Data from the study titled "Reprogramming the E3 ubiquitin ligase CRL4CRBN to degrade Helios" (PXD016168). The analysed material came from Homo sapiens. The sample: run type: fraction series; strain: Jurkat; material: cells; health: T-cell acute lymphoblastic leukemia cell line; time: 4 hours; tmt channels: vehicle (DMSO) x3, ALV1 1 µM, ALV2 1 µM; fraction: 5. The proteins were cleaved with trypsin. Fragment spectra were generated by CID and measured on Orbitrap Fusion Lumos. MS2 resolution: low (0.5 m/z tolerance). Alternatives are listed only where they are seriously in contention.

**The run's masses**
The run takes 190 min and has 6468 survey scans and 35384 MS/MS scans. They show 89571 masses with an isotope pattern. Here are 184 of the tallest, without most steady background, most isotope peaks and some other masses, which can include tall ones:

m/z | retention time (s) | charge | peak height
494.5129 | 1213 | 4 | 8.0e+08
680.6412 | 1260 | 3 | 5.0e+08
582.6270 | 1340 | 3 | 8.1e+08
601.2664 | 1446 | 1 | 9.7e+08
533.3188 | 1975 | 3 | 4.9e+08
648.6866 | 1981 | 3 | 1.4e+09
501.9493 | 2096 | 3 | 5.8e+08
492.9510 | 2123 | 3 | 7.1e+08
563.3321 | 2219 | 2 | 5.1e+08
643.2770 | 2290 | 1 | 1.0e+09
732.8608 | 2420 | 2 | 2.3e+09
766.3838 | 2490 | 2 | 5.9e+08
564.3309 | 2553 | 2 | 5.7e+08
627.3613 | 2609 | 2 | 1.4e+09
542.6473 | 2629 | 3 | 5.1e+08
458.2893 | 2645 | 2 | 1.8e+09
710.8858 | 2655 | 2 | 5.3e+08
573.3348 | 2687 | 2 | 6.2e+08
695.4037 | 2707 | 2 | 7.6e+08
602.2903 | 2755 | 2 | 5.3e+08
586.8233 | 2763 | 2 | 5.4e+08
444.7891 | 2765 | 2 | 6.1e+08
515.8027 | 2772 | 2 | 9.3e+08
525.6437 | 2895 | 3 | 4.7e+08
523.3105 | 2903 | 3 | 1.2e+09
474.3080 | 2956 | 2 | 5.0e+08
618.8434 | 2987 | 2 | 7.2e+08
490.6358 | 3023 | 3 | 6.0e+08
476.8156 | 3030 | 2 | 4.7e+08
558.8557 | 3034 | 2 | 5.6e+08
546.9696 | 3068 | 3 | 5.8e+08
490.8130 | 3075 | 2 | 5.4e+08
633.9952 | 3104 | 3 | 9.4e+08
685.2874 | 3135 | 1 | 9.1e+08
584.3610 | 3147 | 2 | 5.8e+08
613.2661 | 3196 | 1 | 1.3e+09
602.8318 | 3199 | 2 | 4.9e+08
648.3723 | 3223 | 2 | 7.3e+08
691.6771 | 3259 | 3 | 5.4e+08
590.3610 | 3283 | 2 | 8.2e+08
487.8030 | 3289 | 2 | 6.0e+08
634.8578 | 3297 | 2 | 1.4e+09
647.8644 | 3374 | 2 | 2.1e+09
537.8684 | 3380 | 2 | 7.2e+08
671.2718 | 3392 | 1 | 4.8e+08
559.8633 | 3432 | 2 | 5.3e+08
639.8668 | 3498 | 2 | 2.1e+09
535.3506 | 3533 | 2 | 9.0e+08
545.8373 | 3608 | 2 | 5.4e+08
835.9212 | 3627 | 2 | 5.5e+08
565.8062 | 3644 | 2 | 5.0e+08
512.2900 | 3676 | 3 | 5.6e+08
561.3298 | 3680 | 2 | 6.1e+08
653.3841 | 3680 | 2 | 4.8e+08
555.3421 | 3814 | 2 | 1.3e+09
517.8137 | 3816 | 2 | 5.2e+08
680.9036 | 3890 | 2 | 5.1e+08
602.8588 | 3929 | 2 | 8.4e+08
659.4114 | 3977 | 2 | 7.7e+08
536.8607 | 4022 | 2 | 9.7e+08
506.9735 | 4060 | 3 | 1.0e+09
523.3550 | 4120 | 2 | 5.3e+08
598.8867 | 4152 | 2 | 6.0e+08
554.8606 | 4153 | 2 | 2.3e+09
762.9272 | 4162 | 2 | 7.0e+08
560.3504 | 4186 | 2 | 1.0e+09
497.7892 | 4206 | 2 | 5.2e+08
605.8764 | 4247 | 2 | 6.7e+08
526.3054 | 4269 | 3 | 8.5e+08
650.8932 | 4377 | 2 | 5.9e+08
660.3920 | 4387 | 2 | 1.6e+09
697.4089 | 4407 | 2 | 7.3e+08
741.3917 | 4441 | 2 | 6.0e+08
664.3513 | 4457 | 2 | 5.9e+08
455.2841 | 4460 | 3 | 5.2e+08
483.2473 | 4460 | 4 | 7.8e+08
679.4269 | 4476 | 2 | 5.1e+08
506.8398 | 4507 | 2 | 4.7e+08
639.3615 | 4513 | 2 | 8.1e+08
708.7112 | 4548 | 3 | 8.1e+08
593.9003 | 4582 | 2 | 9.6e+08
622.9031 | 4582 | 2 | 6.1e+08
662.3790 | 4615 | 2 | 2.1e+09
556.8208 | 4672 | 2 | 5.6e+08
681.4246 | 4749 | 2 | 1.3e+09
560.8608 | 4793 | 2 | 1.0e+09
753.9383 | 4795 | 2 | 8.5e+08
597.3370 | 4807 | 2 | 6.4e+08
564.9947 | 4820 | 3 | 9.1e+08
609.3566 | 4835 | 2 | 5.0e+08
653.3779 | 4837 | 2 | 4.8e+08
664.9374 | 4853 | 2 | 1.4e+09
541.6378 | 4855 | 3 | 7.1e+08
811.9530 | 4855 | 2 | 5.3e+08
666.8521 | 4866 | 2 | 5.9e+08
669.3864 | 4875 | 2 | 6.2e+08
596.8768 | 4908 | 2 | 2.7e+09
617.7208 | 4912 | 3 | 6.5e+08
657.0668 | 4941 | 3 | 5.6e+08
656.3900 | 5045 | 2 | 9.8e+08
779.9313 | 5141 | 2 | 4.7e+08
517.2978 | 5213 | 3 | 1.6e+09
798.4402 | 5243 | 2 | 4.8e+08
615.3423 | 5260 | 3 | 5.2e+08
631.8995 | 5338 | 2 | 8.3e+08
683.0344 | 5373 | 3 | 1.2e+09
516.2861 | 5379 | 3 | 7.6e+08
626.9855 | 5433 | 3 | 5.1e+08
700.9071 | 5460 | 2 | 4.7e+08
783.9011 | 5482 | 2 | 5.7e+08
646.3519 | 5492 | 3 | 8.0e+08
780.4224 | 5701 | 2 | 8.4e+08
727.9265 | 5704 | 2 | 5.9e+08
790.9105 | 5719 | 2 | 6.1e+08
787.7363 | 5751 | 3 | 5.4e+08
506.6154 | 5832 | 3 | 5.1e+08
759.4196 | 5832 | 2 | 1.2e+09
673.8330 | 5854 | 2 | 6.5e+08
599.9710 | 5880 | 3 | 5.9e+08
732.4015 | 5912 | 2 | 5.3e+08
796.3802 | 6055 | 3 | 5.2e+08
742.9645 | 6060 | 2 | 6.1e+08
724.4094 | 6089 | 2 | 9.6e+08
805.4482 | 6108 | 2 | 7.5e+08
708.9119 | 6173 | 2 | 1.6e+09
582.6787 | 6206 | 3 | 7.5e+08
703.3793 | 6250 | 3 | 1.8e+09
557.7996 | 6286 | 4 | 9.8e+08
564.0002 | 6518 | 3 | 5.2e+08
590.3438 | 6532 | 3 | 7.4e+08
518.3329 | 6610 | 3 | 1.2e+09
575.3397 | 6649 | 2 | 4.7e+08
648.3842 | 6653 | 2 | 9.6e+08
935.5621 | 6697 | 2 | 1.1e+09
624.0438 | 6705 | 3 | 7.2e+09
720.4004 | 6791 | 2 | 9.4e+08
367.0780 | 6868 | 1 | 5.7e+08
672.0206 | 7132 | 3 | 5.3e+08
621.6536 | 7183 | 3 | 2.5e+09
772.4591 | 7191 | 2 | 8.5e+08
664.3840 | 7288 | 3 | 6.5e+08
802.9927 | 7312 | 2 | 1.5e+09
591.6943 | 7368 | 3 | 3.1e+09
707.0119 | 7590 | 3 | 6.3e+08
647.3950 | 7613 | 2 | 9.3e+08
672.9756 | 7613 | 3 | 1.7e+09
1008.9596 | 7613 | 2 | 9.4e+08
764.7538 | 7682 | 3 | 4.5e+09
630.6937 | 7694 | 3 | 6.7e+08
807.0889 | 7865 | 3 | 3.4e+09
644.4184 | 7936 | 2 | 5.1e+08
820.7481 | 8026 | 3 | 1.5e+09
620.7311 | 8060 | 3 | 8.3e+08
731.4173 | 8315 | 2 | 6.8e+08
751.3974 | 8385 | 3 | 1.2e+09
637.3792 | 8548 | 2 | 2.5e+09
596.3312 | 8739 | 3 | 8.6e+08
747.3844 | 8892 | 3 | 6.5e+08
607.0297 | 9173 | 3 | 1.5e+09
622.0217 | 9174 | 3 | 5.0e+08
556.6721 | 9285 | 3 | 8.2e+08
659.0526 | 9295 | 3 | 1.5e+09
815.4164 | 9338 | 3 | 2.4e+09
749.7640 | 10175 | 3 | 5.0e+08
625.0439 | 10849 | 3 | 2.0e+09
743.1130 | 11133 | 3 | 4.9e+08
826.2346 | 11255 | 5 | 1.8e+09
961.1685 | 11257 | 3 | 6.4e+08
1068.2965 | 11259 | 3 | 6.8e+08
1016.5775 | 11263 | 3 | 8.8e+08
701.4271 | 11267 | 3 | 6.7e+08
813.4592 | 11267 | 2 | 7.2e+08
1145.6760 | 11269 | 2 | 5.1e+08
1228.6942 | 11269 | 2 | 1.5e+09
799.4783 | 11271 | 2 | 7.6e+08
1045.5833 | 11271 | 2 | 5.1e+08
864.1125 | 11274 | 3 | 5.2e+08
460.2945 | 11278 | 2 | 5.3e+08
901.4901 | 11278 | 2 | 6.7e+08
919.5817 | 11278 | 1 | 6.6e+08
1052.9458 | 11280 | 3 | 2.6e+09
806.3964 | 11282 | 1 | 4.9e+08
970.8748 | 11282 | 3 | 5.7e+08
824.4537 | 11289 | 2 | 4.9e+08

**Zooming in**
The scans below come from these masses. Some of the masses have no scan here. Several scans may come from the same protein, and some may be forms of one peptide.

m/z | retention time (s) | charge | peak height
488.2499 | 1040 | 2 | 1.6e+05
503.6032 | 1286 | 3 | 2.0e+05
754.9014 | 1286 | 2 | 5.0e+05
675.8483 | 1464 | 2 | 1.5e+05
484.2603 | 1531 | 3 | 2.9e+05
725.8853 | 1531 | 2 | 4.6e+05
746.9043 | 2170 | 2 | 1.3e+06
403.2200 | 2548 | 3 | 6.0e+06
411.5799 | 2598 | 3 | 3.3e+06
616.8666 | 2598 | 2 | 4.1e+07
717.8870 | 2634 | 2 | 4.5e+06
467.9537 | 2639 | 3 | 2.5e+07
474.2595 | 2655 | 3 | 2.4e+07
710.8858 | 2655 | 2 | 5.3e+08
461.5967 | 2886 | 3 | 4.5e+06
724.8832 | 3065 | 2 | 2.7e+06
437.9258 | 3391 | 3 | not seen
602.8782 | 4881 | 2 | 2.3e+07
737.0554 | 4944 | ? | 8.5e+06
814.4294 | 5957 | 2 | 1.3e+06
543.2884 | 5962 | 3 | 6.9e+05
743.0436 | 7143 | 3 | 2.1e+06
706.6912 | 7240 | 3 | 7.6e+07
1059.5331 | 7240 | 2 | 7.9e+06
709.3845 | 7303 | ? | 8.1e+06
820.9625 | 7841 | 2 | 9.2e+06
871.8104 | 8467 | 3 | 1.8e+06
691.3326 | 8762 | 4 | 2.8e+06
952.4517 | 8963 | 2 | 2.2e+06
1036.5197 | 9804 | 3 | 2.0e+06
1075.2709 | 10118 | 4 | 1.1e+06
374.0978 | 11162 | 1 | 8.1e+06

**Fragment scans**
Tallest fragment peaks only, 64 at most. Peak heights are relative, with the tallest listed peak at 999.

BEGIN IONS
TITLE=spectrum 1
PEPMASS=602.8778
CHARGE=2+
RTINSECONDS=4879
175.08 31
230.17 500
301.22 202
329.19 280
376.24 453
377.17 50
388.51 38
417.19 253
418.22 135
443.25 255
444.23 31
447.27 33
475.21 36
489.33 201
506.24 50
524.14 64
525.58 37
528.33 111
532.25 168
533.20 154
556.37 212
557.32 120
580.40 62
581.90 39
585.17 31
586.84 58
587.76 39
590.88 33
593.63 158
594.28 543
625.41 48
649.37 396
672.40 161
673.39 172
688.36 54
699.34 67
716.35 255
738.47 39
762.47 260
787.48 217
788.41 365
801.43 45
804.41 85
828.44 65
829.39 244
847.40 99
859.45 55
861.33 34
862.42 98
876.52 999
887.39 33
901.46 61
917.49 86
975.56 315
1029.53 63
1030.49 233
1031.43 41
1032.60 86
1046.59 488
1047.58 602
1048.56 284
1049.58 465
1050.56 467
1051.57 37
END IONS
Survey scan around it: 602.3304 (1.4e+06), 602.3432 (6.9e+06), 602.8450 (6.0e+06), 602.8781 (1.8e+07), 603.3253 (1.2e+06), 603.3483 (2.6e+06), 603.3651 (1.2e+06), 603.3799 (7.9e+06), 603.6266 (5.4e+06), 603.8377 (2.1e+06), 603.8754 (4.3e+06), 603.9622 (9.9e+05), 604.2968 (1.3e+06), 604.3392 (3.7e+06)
Candidate peptides:
1. (+229.16)-VGGLC(+57.02)LK(+229.16)	95%
Protein: Serologically defined colon cancer antigen 8 (SDCCAG8, Q86SQ7)
Fragment assignments: a1 at 301.22 | b1 at 329.19 | y1 at 376.24 | y1 isotope at 377.17 | b3 at 443.25 | b3 isotope at 444.23 | y2 at 489.33 | a4 at 528.33 | b4 at 556.37 | prec-H2O++ at 594.28 | y3 at 649.37 | a5 at 688.36 | b5-NH3 at 699.34 | b5 at 716.35 | y4 at 762.47 | b6 at 829.39 | y6-NH3 at 859.45 | y6 at 876.52

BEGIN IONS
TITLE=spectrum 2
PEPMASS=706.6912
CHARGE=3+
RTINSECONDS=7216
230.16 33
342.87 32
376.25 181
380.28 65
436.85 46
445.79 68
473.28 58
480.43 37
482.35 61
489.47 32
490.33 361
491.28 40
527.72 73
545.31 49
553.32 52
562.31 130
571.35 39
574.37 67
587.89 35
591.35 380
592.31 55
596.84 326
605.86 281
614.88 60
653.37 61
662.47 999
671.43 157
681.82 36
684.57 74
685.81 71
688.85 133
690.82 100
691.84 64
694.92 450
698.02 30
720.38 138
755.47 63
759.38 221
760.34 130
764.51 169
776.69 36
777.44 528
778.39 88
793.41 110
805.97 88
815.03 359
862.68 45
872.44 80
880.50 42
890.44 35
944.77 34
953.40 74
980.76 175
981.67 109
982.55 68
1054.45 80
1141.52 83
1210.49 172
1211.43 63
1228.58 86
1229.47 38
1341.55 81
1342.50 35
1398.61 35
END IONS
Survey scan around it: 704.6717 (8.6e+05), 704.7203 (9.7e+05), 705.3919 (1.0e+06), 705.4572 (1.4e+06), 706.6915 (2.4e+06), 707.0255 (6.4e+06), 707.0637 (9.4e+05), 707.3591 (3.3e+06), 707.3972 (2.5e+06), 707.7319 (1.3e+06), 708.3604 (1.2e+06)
Candidate peptides:
1. (+229.16)-WETFC(+57.02)TSSLGETNK(+229.16)	99%
Protein: Serine/threonine-protein phosphatase 6 regulatory subunit 3 (PPP6R3, Q5H9R7)
Fragment assignments: y1 at 376.25 | y6++ at 445.79 | y2-NH3 at 473.28 | y7-H2O++ at 480.43 | y7++ at 489.47 | y2 at 490.33 | y2 isotope at 491.28 | b2 at 545.31 | b7-H2O++ at 562.31 | b7++ at 571.35 | y3 at 591.35 | y3 isotope at 592.31 | b8-H2O++ at 605.86 | b8++ at 614.88 | b9-H2O++ at 662.47 | b9++ at 671.43 | b10-H2O++ at 690.82 | y4 at 720.38 | b11-H2O++ at 755.47 | y5-H2O at 759.38 | y5-H2O isotope at 760.34 | b11++ at 764.51 | y5 at 777.44 | y5 isotope at 778.39 | b4 at 793.41 | b12-H2O++ at 805.97 | b12++ at 815.03 | y6 at 890.44 | b5 at 953.40 | b6 at 1054.45 | b7 at 1141.52 | b8-H2O at 1210.49 | b8-H2O isotope at 1211.43 | b8 at 1228.58 | b8 isotope at 1229.47 | b9 at 1341.55 | b9 isotope at 1342.50 | b10 at 1398.61

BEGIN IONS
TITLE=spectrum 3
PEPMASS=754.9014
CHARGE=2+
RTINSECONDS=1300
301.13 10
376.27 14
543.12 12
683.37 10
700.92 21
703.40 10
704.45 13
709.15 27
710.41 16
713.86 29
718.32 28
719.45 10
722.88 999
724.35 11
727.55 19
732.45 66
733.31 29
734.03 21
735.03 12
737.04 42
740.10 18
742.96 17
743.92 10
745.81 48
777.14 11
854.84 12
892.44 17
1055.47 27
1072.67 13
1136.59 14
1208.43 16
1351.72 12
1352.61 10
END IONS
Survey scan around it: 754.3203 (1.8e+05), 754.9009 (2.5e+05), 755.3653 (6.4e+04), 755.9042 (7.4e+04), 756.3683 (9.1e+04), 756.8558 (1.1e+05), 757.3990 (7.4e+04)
Candidate peptides:
1. (+229.16)-ASGTTAGTM(+15.99)LPTR	90%
Protein: Isoform 2 of Diacylglycerol kinase zeta (DGKZ, Q13574-1)
Fragment assignments: b6 at 718.32 | b6 isotope at 719.45 | prec-H2O++ at 745.81

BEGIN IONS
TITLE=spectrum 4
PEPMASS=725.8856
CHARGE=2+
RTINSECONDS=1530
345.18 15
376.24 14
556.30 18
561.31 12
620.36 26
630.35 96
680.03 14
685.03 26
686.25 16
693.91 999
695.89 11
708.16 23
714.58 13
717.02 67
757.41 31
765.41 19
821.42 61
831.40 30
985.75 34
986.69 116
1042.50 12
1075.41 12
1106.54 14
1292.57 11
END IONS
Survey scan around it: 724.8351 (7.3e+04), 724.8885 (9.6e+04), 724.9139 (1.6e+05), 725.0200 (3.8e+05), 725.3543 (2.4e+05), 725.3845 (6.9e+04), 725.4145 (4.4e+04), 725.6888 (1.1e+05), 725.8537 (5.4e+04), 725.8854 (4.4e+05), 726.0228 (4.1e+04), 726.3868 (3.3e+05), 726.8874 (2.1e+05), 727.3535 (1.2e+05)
Candidate peptides:
1. (+229.16)-DGLDSNPM(+15.99)K(+229.16)	90%
Protein: Cannabinoid receptor 2 (CNR2, P34972)
Fragment assignments: b1 at 345.18 | y1 at 376.24 | y3 at 620.36 | b4 at 630.35 | prec-H2O++ at 717.02 | y5 at 821.42 | b6 at 831.40

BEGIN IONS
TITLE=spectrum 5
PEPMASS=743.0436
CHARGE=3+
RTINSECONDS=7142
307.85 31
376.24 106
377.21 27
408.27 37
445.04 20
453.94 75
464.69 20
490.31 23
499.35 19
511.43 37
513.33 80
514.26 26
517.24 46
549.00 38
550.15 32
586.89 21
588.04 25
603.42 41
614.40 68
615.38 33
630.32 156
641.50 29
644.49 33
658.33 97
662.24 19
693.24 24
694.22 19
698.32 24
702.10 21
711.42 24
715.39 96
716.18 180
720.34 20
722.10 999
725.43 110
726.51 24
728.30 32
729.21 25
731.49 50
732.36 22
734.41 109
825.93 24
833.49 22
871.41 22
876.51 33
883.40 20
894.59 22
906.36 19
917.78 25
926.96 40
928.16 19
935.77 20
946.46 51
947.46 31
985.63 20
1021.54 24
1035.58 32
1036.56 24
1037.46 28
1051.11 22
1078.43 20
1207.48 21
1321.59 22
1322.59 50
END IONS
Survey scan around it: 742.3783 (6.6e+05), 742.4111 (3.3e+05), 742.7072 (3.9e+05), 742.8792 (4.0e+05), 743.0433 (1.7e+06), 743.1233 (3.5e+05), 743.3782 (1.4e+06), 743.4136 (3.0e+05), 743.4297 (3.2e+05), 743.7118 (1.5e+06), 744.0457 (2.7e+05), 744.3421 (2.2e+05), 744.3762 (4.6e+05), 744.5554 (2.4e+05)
Candidate peptides:
1. (+229.16)-NLM(+15.99)QTLMEDYETHK(+229.16)	98%
Protein: PALM2-AKAP2 fusion protein (PALM2AKAP2, Q9Y2D5)
Fragment assignments: y1 at 376.24 | y1 isotope at 377.21 | y2 at 513.33 | y2 isotope at 514.26 | y3 at 614.40 | y3 isotope at 615.38 | y8++ at 641.50 | b4-NH3 at 715.39 | y4-H2O at 725.43 | y4-H2O isotope at 726.51 | b5 at 833.49 | b6 at 946.46 | b6 isotope at 947.46 | y6 at 1021.54 | b9 at 1321.59

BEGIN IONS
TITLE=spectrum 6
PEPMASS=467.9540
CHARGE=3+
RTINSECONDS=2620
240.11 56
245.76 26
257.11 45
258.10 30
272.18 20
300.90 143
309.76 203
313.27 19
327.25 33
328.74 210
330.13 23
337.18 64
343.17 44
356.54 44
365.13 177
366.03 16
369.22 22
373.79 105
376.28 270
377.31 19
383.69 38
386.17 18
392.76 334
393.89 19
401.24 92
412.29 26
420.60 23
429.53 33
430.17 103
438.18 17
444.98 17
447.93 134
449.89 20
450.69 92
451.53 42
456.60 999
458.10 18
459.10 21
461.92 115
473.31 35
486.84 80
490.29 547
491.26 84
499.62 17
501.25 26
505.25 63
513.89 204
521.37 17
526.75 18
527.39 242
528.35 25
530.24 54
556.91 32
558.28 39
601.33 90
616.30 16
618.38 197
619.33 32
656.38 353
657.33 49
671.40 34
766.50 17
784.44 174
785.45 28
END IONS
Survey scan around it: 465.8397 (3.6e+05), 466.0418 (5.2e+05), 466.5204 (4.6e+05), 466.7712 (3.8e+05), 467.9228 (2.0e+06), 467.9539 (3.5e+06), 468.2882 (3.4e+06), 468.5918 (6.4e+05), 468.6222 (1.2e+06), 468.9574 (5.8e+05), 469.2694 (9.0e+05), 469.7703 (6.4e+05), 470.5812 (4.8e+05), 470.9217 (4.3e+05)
Candidate peptides:
1. (+229.16)-LLAEQQNK(+229.16)	99%
Protein: Splicing factor C9orf78 (C9orf78, Q9NZ63)
Fragment assignments: y3++ at 309.76 | b4++ at 328.74 | b1 at 343.17 | y4++ at 373.79 | y1 at 376.28 | y1 isotope at 377.31 | b5++ at 392.76 | b6-H2O++ at 447.93 | b6++ at 456.60 | prec-H2O+++ at 461.92 | y2-NH3 at 473.31 | y2 at 490.29 | y2 isotope at 491.26 | b7++ at 513.89 | b3 at 527.39 | b3 isotope at 528.35 | y7++ at 530.24 | y3-NH3 at 601.33 | y3 at 618.38 | y3 isotope at 619.33 | b4 at 656.38 | b4 isotope at 657.33 | b5 at 784.44 | b5 isotope at 785.45

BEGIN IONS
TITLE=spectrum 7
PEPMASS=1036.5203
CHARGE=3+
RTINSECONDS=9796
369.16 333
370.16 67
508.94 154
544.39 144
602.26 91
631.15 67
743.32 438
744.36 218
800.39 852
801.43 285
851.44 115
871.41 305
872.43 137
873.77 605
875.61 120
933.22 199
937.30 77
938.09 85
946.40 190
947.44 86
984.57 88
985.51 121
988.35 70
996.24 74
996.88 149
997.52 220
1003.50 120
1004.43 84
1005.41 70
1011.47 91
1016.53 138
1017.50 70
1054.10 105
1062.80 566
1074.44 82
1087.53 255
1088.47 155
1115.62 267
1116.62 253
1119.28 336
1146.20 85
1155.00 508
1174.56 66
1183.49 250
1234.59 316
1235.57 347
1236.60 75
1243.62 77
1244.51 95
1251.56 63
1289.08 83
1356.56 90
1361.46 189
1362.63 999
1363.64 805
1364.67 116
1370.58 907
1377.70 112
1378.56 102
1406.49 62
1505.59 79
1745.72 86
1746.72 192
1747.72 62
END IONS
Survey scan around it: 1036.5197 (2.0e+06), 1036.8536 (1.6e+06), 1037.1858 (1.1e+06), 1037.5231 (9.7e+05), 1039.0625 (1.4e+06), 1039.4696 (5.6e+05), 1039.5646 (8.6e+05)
Candidate peptides:
1. (+229.16)-MLQTQNAAFQPNQYQMLAGPGGYPPR	99%
Protein: 5'-3' exoribonuclease 2 (XRN2, Q9H0D6)
Fragment assignments: y3 at 369.16 | y3 isotope at 370.16 | b7++ at 508.94 | b8++ at 544.39 | b3 at 602.26 | y7 at 743.32 | y7 isotope at 744.36 | y8 at 800.39 | y8 isotope at 801.43 | b13++ at 851.44 | y9 at 871.41 | y9 isotope at 872.43 | y16++ at 873.77 | b14++ at 933.22 | y17++ at 937.30 | y10 at 984.57 | b15++ at 996.88 | y18++ at 1011.47 | b7 at 1016.53 | b7 isotope at 1017.50 | b16++ at 1062.80 | b8 at 1087.53 | b8 isotope at 1088.47 | y11 at 1115.62 | b17++ at 1119.28 | b18++ at 1155.00 | b19++ at 1183.49 | b9 at 1234.59 | y12 at 1243.62 | y23-H2O++ at 1244.51 | b22++ at 1289.08 | b10 at 1362.63 | b10 isotope at 1363.64 | b23++ at 1370.58 | y16 at 1745.72

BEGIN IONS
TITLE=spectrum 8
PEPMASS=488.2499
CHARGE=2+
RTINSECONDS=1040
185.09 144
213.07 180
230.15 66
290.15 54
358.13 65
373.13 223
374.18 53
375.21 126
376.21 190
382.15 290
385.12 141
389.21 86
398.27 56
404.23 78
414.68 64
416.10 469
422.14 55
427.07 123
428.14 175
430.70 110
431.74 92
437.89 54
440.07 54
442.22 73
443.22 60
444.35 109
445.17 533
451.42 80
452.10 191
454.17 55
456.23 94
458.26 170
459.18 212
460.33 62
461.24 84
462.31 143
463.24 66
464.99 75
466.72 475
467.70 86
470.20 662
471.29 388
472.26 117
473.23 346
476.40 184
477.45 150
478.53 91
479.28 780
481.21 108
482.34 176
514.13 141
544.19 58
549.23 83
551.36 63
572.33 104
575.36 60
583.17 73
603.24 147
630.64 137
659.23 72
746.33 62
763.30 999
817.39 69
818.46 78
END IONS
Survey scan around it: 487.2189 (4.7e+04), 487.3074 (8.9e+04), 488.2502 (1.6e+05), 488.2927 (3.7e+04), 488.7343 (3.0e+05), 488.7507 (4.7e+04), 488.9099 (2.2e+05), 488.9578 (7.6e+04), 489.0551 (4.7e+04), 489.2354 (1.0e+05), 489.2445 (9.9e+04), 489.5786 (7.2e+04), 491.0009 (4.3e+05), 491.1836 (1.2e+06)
Candidate peptides: unknown

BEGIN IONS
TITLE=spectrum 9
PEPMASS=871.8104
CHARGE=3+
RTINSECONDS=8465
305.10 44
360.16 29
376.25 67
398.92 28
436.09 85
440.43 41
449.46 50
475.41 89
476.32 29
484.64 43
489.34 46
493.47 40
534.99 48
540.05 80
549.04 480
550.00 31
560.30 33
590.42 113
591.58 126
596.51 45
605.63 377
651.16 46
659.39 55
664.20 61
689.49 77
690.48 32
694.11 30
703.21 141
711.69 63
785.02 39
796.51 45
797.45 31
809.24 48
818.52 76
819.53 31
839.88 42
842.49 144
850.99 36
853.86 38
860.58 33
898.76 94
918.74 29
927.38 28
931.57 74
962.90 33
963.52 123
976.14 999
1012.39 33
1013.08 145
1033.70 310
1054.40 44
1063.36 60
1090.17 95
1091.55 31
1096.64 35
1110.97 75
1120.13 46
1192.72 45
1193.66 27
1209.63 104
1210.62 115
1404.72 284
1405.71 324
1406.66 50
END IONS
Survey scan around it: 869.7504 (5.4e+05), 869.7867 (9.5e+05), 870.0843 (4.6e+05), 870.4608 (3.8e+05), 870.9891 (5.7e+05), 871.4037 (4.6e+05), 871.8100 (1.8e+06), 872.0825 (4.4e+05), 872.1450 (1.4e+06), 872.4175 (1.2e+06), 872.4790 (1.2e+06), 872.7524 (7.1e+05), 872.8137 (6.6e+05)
Candidate peptides:
1. (+229.16)-C(+57.02)GIVHTAQIPDTC(+57.02)LEVTLK(+229.16)	99%
Protein: Low-density lipoprotein receptor-related protein 12 (LRP12, Q9Y561)
Fragment assignments: y1 at 376.25 | y2 at 489.34 | b8++ at 549.04 | b3 at 560.30 | y3 at 590.42 | b9++ at 605.63 | b4 at 659.39 | y4 at 689.49 | y4 isotope at 690.48 | y10++ at 703.21 | b5 at 796.51 | y5 at 818.52 | y5 isotope at 819.53 | b14++ at 898.76 | y6 at 931.57 | b15++ at 962.90 | b16++ at 1012.39 | y7 at 1091.55 | b8 at 1096.64 | y8 at 1192.72 | y8 isotope at 1193.66 | b9 at 1209.63 | y10 at 1404.72

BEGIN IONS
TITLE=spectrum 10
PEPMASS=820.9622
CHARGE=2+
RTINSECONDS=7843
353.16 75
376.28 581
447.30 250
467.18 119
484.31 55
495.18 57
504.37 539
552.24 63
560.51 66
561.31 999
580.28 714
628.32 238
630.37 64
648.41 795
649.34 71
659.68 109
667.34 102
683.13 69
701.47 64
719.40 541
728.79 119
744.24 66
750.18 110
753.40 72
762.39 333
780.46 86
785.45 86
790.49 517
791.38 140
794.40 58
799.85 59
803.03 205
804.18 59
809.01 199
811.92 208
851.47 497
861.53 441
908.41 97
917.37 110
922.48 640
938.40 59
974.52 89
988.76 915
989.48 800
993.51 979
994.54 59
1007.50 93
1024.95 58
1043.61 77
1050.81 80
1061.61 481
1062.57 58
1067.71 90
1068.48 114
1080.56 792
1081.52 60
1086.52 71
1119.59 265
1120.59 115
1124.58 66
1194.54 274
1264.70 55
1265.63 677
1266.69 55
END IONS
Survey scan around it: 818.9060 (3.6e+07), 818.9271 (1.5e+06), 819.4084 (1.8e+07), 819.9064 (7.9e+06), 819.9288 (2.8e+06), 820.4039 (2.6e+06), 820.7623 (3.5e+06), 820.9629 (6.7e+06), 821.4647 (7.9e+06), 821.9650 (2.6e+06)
Candidate peptides: no confident match

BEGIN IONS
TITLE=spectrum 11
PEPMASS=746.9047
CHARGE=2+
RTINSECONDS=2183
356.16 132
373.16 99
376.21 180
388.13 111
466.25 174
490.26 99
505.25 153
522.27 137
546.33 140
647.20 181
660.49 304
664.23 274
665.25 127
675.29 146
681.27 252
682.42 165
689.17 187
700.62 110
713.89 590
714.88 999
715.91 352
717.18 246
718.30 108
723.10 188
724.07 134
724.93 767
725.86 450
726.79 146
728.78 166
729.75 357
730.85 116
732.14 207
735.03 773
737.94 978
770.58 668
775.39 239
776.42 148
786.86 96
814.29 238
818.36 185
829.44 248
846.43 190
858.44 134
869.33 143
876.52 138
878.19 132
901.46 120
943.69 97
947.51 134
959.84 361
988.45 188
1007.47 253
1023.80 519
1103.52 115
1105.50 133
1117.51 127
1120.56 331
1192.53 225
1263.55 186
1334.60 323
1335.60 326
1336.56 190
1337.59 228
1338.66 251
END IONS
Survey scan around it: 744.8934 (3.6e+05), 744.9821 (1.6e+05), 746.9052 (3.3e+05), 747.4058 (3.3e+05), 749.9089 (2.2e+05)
Candidate peptides:
1. (+229.16)-ASGTTAGTMLPTR	99%
Protein: Isoform 2 of Diacylglycerol kinase zeta (DGKZ, Q13574-1)
Fragment assignments: y3-NH3 at 356.16 | y3 at 373.16 | b2 at 388.13 | b4 at 546.33 | b5 at 647.20 | prec-H2O++ at 737.94 | y7 or b7 at 775.39 | y8-NH3 at 829.44 | y8 at 846.43 | b8-H2O at 858.44 | b8 at 876.52 | y9 at 947.51 | b9 at 1007.47 | y11 at 1105.50 | b10 at 1120.56 | y12 at 1192.53

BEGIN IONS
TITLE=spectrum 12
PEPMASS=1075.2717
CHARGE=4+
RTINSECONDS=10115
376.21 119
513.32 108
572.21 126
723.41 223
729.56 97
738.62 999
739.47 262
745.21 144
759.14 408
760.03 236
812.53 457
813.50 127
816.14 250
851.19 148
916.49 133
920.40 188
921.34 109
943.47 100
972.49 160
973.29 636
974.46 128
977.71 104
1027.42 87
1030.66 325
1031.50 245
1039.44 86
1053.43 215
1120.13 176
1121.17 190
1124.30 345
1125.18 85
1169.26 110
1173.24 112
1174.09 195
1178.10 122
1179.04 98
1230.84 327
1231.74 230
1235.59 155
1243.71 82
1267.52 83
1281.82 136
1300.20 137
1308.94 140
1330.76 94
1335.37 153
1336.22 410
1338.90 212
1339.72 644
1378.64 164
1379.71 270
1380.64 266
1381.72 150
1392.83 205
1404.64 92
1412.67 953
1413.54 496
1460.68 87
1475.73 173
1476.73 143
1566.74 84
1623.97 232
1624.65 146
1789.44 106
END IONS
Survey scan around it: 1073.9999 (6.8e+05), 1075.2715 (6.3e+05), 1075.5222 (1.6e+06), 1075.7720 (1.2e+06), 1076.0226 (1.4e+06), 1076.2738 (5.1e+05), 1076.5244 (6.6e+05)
Candidate peptides:
1. (+229.16)-LNDNVSAYC(+57.02)LHIAEDDGEVDTDFPPLDSNEPIHK(+229.16)	99%
Protein: Target of rapamycin complex 2 subunit MAPKAP1 (MAPKAP1, Q9BPZ7)
Fragment assignments: y1 at 376.21 | y2 at 513.32 | b3 at 572.21 | y4 at 723.41 | y11++ at 738.62 | b11++ at 759.14 | b13++ at 851.19 | b7 at 943.47 | b15++ at 973.29 | y15++ at 977.71 | b16++ at 1030.66 | y7 at 1053.43 | y18++ at 1120.13 | b19++ at 1173.24 | b20++ at 1230.84 | y22++ at 1335.37 | b22++ at 1338.90 | y10 at 1378.64 | b10 at 1379.71 | b10 isotope at 1380.64 | b24++ or y24++ at 1460.68 | y11 at 1475.73 | y11 isotope at 1476.73

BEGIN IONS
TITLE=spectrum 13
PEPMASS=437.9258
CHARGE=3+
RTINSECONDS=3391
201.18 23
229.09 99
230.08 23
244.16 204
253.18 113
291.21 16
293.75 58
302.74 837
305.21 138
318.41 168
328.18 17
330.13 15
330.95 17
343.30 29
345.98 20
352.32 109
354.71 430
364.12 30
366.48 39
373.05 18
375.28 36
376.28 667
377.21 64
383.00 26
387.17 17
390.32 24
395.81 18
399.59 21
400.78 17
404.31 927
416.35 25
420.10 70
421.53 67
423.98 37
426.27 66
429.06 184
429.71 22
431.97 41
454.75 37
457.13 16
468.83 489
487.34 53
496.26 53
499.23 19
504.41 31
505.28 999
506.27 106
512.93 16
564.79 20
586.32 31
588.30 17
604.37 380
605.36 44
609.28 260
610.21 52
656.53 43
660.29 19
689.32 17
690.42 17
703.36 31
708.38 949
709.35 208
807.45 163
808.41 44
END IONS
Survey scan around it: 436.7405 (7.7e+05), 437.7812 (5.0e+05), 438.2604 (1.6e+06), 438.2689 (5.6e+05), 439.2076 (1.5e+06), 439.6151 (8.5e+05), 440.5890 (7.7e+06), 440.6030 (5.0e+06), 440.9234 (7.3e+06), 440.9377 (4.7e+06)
Candidate peptides:
1. HPNFLVVEK(+229.16)	99%
Protein: V-type proton ATPase subunit F (ATP6V1F, Q16864)
Fragment assignments: y2++ at 253.18 | y3++ at 302.74 | b5++ at 305.21 | y4++ at 352.32 | b6++ at 354.71 | y1 at 376.28 | y1 isotope at 377.21 | b7++ at 404.31 | b8++ at 468.83 | y2-H2O at 487.34 | b4 at 496.26 | y2 at 505.28 | y2 isotope at 506.27 | y3-H2O at 586.32 | y3 at 604.37 | y3 isotope at 605.36 | b5 at 609.28 | b5 isotope at 610.21 | y4 at 703.36 | b6 at 708.38 | b6 isotope at 709.35 | b7 at 807.45 | b7 isotope at 808.41

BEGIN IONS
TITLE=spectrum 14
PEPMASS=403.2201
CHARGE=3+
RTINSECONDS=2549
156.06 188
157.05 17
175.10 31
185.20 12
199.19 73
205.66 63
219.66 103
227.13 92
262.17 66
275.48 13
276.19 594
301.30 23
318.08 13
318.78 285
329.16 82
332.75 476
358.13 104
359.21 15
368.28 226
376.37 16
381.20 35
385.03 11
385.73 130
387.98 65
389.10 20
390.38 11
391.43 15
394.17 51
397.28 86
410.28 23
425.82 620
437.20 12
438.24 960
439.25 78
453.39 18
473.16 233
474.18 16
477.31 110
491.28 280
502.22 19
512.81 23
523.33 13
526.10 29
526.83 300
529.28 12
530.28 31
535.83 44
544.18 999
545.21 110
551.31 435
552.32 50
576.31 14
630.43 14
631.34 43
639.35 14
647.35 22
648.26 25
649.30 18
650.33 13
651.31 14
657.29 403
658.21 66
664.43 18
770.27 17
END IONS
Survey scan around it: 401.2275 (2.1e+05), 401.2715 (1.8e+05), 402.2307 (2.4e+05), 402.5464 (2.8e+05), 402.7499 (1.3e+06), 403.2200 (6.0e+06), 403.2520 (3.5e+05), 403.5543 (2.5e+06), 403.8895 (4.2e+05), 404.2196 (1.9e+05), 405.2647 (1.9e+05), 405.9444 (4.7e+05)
Candidate peptides:
1. (+229.16)-AHLLADMAH	99%
Protein: Serine hydroxymethyltransferase, mitochondrial (SHMT2, P34897)
Fragment assignments: y1 at 156.06 | b2++ at 219.66 | y2 at 227.13 | b3++ at 276.19 | b1 at 301.30 | y6++ at 329.16 | b4++ at 332.75 | y3 at 358.13 | y3 isotope at 359.21 | b5++ at 368.28 | y7++ at 385.73 | prec-H2O+++ at 397.28 | a2 at 410.28 | b6++ at 425.82 | b2 at 438.24 | b2 isotope at 439.25 | y4 at 473.16 | y4 isotope at 474.18 | b7++ at 491.28 | b8++ at 526.83 | y5 at 544.18 | y5 isotope at 545.21 | b3 at 551.31 | b3 isotope at 552.32 | y6 at 657.29 | y6 isotope at 658.21

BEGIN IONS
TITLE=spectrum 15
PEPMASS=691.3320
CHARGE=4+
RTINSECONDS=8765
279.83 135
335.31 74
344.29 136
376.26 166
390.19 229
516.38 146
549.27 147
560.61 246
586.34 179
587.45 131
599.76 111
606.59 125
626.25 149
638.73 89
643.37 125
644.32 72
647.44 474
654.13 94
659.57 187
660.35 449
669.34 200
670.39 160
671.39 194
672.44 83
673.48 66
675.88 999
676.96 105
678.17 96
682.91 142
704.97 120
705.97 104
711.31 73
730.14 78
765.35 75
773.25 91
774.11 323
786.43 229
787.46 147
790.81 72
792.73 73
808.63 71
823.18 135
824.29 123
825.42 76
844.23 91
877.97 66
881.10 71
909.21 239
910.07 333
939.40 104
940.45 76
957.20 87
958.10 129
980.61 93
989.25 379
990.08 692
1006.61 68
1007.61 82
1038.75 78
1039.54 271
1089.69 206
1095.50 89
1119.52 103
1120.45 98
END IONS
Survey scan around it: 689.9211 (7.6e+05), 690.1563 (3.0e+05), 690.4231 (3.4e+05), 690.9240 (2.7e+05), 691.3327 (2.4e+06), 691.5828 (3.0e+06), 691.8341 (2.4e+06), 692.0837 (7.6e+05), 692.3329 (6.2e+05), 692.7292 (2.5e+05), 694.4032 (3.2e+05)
Candidate peptides:
1. (+229.16)-C(+57.02)PVTVC(+57.02)GDVHGQFHDLM(+15.99)ELFR	99%
Protein: Serine/threonine-protein phosphatase 2A catalytic subunit alpha isoform (PPP2CA, P67775) (or a close relative)
Fragment assignments: b1 at 390.19 | y13+++ at 549.27 | b3 at 586.34 | y15+++ at 606.59 | b15+++ at 647.44 | y11++ at 704.97 | y5 at 711.31 | y12++ at 773.25 | b5 at 786.43 | b5 isotope at 787.46 | y13++ at 823.18 | b13++ at 844.23 | y15++ at 909.21 | y7 at 939.40 | y7 isotope at 940.45 | y16++ at 989.25 | y17++ at 1038.75

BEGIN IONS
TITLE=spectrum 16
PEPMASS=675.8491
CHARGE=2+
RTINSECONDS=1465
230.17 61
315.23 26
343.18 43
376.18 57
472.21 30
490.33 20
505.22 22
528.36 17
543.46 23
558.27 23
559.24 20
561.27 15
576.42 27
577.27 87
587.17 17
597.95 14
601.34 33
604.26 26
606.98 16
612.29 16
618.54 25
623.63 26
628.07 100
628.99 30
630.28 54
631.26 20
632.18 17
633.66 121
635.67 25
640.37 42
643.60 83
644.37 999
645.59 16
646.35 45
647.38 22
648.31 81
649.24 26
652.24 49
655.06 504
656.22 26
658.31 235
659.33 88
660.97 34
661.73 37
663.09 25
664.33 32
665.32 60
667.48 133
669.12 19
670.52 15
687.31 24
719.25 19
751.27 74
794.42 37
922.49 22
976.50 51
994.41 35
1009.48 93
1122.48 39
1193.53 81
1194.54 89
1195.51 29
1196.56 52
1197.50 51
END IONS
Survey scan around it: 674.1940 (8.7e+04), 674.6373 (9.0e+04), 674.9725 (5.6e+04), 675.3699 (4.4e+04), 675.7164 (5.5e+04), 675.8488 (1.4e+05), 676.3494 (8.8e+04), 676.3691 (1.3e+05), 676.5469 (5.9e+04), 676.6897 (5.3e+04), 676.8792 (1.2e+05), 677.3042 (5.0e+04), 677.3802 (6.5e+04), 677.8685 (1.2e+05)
Candidate peptides: unidentified

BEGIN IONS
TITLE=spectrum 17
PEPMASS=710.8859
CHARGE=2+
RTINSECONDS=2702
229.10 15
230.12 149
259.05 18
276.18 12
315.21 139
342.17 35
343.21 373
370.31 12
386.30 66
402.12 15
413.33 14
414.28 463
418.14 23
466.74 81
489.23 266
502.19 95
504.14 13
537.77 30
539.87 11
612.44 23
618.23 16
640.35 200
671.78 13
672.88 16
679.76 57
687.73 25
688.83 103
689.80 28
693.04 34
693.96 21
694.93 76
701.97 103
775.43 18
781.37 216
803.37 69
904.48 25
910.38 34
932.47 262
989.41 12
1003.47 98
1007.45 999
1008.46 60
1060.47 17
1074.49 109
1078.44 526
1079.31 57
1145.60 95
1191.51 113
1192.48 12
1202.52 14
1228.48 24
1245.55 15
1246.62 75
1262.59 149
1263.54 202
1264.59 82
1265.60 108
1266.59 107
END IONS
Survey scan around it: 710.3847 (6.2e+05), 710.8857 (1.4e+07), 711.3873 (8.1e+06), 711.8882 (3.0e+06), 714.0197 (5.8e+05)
Candidate peptides:
1. (+229.16)-LAPEYEAAATR	99%
Protein: Protein disulfide-isomerase A3 (PDIA3, P30101)
Fragment assignments: y2 at 276.18 | a1 at 315.21 | b1 at 343.21 | a2 at 386.30 | b2 at 414.28 | y4 at 418.14 | y5 at 489.23 | a4 at 612.44 | b4 at 640.35 | prec-H2O++ at 701.97 | y7 at 781.37 | b5 at 803.37 | a6 at 904.48 | y8 at 910.38 | b6 at 932.47 | y9-H2O at 989.41 | b7 at 1003.47 | y9 at 1007.45 | y9 isotope at 1008.46 | y10-H2O at 1060.47 | b8 at 1074.49 | y10 at 1078.44 | y10 isotope at 1079.31 | b9 at 1145.60 | b10-H2O at 1228.48 | b10 at 1246.62

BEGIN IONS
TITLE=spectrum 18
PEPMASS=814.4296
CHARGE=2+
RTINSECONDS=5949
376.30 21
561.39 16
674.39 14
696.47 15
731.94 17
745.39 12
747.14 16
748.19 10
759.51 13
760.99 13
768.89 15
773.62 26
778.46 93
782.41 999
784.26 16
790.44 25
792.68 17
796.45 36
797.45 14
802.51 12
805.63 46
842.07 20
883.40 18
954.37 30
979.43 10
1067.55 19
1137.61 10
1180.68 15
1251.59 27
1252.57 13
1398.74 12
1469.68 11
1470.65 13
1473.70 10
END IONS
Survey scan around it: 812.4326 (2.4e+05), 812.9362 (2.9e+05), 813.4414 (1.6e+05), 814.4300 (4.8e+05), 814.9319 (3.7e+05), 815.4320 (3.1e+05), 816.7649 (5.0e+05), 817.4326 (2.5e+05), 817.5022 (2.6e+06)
Candidate peptides:
1. (+229.16)-M(+15.99)ALLASNSC(+57.02)FIR	90%
Protein: Protein FRG1 (FRG1, Q14331)
Fragment assignments: y6-H2O at 778.46 | y6 at 796.45 | y6 isotope at 797.45 | prec-H2O++ at 805.63 | y8 at 954.37 | y11 at 1251.59 | y11 isotope at 1252.57

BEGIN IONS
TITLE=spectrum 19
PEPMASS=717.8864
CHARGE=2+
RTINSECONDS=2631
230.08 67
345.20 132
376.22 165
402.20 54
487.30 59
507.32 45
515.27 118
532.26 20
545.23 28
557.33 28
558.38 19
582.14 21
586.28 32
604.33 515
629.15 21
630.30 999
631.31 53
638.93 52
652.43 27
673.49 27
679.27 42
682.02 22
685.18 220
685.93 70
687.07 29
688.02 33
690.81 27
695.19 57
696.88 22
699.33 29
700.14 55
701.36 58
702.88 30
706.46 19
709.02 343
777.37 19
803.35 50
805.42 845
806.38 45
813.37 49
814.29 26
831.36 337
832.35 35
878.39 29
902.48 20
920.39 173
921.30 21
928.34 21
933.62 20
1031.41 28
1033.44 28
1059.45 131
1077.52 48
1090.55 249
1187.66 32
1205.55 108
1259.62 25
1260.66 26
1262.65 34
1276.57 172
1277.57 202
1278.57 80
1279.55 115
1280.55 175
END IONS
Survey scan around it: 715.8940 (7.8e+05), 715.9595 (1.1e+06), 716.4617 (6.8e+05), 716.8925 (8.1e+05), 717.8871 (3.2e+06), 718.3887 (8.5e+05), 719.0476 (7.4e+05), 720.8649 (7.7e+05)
Against scan 4, the neutral mass is about 16.00 Da lighter. Shared peaks include that scan's b1, b4, b6 and y1. Moved by the same mass: that scan's y3 to 604.33, y5 to 805.42.
Candidate peptides:
1. (+229.16)-DGLDSNPMK(+229.16)	99%
Protein: Cannabinoid receptor 2 (CNR2, P34972)
Fragment assignments: b1 at 345.20 | y1 at 376.22 | b2 at 402.20 | a3 at 487.30 | y2 at 507.32 | b3 at 515.27 | y3-H2O at 586.28 | y3 at 604.33 | b4 at 630.30 | b4 isotope at 631.31 | b5-H2O at 699.33 | y4-NH3 at 701.36 | prec-H2O++ at 709.02 | a6 at 803.35 | y5 at 805.42 | y5 isotope at 806.38 | b6-H2O at 813.37 | b6 at 831.36 | b6 isotope at 832.35 | y6-H2O at 902.48 | y6 at 920.39 | y6 isotope at 921.30 | b7 at 928.34 | y7 at 1033.44 | b8 at 1059.45 | y8 at 1090.55

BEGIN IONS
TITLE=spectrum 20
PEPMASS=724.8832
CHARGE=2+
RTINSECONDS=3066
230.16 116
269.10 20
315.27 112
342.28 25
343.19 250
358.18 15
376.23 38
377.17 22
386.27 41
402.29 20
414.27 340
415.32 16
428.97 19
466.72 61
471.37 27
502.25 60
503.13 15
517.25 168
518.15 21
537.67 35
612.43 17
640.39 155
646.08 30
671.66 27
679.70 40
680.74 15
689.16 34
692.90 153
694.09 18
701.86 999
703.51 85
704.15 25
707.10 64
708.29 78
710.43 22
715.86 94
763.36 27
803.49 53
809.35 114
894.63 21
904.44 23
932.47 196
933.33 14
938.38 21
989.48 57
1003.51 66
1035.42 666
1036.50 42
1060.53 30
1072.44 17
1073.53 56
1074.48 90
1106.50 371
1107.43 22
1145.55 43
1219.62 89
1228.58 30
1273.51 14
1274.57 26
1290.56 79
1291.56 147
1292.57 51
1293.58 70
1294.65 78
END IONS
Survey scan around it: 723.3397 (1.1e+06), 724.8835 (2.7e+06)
Compared with scan 17, the neutral mass is about 27.99 Da heavier. Shared peaks include that scan's b1, b2, b4, b5, b6, b7, b8 and b9. Moved by the same mass: that scan's b10 to 1274.57, y5 to 517.25, y7 to 809.35, y8 to 938.38, y9 to 1035.42.
Candidate peptides:
1. (+229.16)-LAPEYEAAAT(+27.99)R	90%
Protein: Protein disulfide-isomerase A3 (PDIA3, P30101)
Fragment assignments: a1 at 315.27 | b1 at 343.19 | y3-NH3 at 358.18 | a2 at 386.27 | b2 at 414.27 | b2 isotope at 415.32 | y5 at 517.25 | y5 isotope at 518.15 | b4 at 640.39 | prec-H2O++ at 715.86 | b5 at 803.49 | y7 at 809.35 | a6 at 904.44 | b6 at 932.47 | b6 isotope at 933.33 | y8 at 938.38 | b7 at 1003.51 | y9 at 1035.42 | y9 isotope at 1036.50 | b8 at 1074.48 | y10 at 1106.50 | y10 isotope at 1107.43 | b9 at 1145.55 | b10 at 1274.57

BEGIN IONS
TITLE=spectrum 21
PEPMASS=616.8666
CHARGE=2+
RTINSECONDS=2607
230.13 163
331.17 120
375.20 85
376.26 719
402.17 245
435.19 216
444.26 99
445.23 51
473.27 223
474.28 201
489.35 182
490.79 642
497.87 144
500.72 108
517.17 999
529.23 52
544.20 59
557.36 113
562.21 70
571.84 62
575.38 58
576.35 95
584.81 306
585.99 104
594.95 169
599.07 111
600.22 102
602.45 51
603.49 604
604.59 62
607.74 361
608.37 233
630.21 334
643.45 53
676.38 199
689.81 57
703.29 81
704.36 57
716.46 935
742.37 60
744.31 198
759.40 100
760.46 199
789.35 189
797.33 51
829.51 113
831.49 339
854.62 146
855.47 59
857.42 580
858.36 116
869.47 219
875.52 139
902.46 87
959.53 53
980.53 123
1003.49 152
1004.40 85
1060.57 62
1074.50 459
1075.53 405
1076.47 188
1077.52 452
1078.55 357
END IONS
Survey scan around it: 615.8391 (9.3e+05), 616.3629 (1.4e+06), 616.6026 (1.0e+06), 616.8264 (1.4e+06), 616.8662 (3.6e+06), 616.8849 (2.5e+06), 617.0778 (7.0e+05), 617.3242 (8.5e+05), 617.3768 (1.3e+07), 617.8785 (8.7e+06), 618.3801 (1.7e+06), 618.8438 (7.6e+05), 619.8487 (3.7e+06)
Candidate peptides:
1. (+229.16)-GDDINIK(+229.16)	99%
Protein: Tyrosine-protein phosphatase non-receptor type 2 (PTPN2, P17706)
Fragment assignments: y1 at 376.26 | b2 at 402.17 | y2 at 489.35 | b3 at 517.17 | y3 at 603.49 | y3 isotope at 604.59 | prec-H2O++ at 607.74 | b4 at 630.21 | y4 at 716.46 | b5 at 744.31 | y5 at 831.49 | b6 at 857.42 | b6 isotope at 858.36

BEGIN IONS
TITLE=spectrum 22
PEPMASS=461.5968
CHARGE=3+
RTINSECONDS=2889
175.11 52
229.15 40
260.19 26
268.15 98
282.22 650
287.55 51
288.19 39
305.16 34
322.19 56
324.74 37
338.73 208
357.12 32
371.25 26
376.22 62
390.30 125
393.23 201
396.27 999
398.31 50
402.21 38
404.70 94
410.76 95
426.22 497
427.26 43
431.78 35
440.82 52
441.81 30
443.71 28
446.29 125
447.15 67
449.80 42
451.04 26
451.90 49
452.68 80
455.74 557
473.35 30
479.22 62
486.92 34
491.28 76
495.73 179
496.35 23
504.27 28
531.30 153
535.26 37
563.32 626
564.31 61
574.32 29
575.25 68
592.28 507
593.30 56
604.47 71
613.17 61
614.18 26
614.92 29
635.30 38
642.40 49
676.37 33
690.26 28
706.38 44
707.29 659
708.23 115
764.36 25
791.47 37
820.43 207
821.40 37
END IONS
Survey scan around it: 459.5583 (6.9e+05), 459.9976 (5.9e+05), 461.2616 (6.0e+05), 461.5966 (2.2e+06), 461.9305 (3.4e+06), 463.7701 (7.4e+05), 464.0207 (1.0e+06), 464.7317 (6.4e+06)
Candidate peptides:
1. (+229.16)-PVHLDQAAFR	99%
Protein: 5'-3' exoribonuclease 2 (XRN2, Q9H0D6)
Fragment assignments: y1 at 175.11 | b3++ at 282.22 | y2-NH3 at 305.16 | y2 at 322.19 | b4++ at 338.73 | y3 at 393.23 | b5++ at 396.27 | a2 at 398.31 | y7++ at 410.76 | b2 at 426.22 | b2 isotope at 427.26 | y4-H2O at 446.29 | prec-H2O+++ at 455.74 | y8++ at 479.22 | b7++ at 495.73 | b8++ at 531.30 | b3 at 563.32 | b3 isotope at 564.31 | y5 at 592.28 | y5 isotope at 593.30 | b4 at 676.37 | y6 at 707.29 | y6 isotope at 708.23 | b5 at 791.47 | y7 at 820.43 | y7 isotope at 821.40

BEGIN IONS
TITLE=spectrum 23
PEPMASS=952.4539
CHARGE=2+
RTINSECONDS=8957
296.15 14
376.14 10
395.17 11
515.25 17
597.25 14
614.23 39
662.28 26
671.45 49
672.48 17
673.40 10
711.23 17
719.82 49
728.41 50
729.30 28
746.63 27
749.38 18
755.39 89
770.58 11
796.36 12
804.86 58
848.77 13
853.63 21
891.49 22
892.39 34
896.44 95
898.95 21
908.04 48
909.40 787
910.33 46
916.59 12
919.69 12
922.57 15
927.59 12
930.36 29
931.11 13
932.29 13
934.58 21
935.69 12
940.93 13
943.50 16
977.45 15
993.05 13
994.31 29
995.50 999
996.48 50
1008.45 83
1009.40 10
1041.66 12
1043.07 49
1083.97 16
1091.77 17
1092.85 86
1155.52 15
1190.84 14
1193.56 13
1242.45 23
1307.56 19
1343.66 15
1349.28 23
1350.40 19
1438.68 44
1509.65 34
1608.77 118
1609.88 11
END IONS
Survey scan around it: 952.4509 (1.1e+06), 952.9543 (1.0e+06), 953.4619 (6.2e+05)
Candidate peptides:
1. (+229.16)-DSETSFVPTNMAVNY	99%
Protein: Splicing factor C9orf78 (C9orf78, Q9NZ63)
Fragment assignments: y2 at 296.15 | y3 at 395.17 | y5 at 597.25 | b4 at 662.28 | y8-H2O at 891.49 | y8-NH3 at 892.39 | b6 at 896.44 | y8 at 909.40 | y8 isotope at 910.33 | b7 at 995.50 | b7 isotope at 996.48 | y9 at 1008.45 | y9 isotope at 1009.40 | b9 at 1193.56 | y11 at 1242.45 | b11 at 1438.68 | b12 at 1509.65 | b13 at 1608.77 | b13 isotope at 1609.88

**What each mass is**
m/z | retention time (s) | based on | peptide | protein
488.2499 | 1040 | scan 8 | unknown | -
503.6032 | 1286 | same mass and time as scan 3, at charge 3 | (+229.16)-ASGTTAGTM(+15.99)LPTR | DGKZ
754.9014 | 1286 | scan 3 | (+229.16)-ASGTTAGTM(+15.99)LPTR | DGKZ
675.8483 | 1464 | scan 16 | unknown | -
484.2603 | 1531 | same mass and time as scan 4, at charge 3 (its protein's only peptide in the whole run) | (+229.16)-DGLDSNPM(+15.99)K(+229.16) | CNR2 (rests on one peptide)
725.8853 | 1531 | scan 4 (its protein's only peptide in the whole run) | (+229.16)-DGLDSNPM(+15.99)K(+229.16) | CNR2 (rests on one peptide)
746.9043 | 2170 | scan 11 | (+229.16)-ASGTTAGTMLPTR | DGKZ
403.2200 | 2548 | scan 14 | (+229.16)-AHLLADMAH | SHMT2
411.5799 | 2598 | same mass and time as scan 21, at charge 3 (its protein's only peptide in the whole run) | (+229.16)-GDDINIK(+229.16) | PTPN2 (rests on one peptide)
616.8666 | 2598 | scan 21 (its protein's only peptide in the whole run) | (+229.16)-GDDINIK(+229.16) | PTPN2 (rests on one peptide)
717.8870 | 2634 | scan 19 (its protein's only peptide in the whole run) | (+229.16)-DGLDSNPMK(+229.16) | CNR2 (rests on one peptide)
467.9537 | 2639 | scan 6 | (+229.16)-LLAEQQNK(+229.16) | C9orf78
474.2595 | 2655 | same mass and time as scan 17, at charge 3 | (+229.16)-LAPEYEAAATR | PDIA3
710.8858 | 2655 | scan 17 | (+229.16)-LAPEYEAAATR | PDIA3
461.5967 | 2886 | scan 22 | (+229.16)-PVHLDQAAFR | XRN2
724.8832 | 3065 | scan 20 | (+229.16)-LAPEYEAAAT(+27.99)R | PDIA3
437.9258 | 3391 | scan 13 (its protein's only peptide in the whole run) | HPNFLVVEK(+229.16) | ATP6V1F (rests on one peptide)
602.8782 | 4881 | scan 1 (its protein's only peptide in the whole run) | (+229.16)-VGGLC(+57.02)LK(+229.16) | SDCCAG8 (rests on one peptide)
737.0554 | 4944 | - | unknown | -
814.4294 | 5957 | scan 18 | (+229.16)-M(+15.99)ALLASNSC(+57.02)FIR | FRG1
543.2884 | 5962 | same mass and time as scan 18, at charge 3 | (+229.16)-M(+15.99)ALLASNSC(+57.02)FIR | FRG1
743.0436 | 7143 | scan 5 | (+229.16)-NLM(+15.99)QTLMEDYETHK(+229.16) | PALM2AKAP2
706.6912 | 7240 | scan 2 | (+229.16)-WETFC(+57.02)TSSLGETNK(+229.16) | PPP6R3
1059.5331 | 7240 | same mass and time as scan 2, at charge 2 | (+229.16)-WETFC(+57.02)TSSLGETNK(+229.16) | PPP6R3
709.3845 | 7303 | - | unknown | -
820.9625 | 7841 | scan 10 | unknown | -
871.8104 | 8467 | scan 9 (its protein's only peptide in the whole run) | (+229.16)-C(+57.02)GIVHTAQIPDTC(+57.02)LEVTLK(+229.16) | LRP12 (rests on one peptide)
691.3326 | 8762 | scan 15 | (+229.16)-C(+57.02)PVTVC(+57.02)GDVHGQFHDLM(+15.99)ELFR | PPP2CA (or a close relative)
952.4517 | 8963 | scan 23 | (+229.16)-DSETSFVPTNMAVNY | C9orf78
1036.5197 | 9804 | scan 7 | (+229.16)-MLQTQNAAFQPNQYQMLAGPGGYPPR | XRN2
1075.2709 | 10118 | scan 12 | (+229.16)-LNDNVSAYC(+57.02)LHIAEDDGEVDTDFPPLDSNEPIHK(+229.16) | MAPKAP1
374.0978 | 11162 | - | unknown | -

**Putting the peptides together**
- Scans 6 and 23: 2 peptides of Splicing factor C9orf78 (C9orf78, Q9NZ63). These scans cover residues 197-204 and 207-221 of its 289 residues.
- Scans 7 and 22: 2 peptides of 5'-3' exoribonuclease 2 (XRN2, Q9H0D6). These scans cover residues 807-816 and 896-921 of its 950 residues.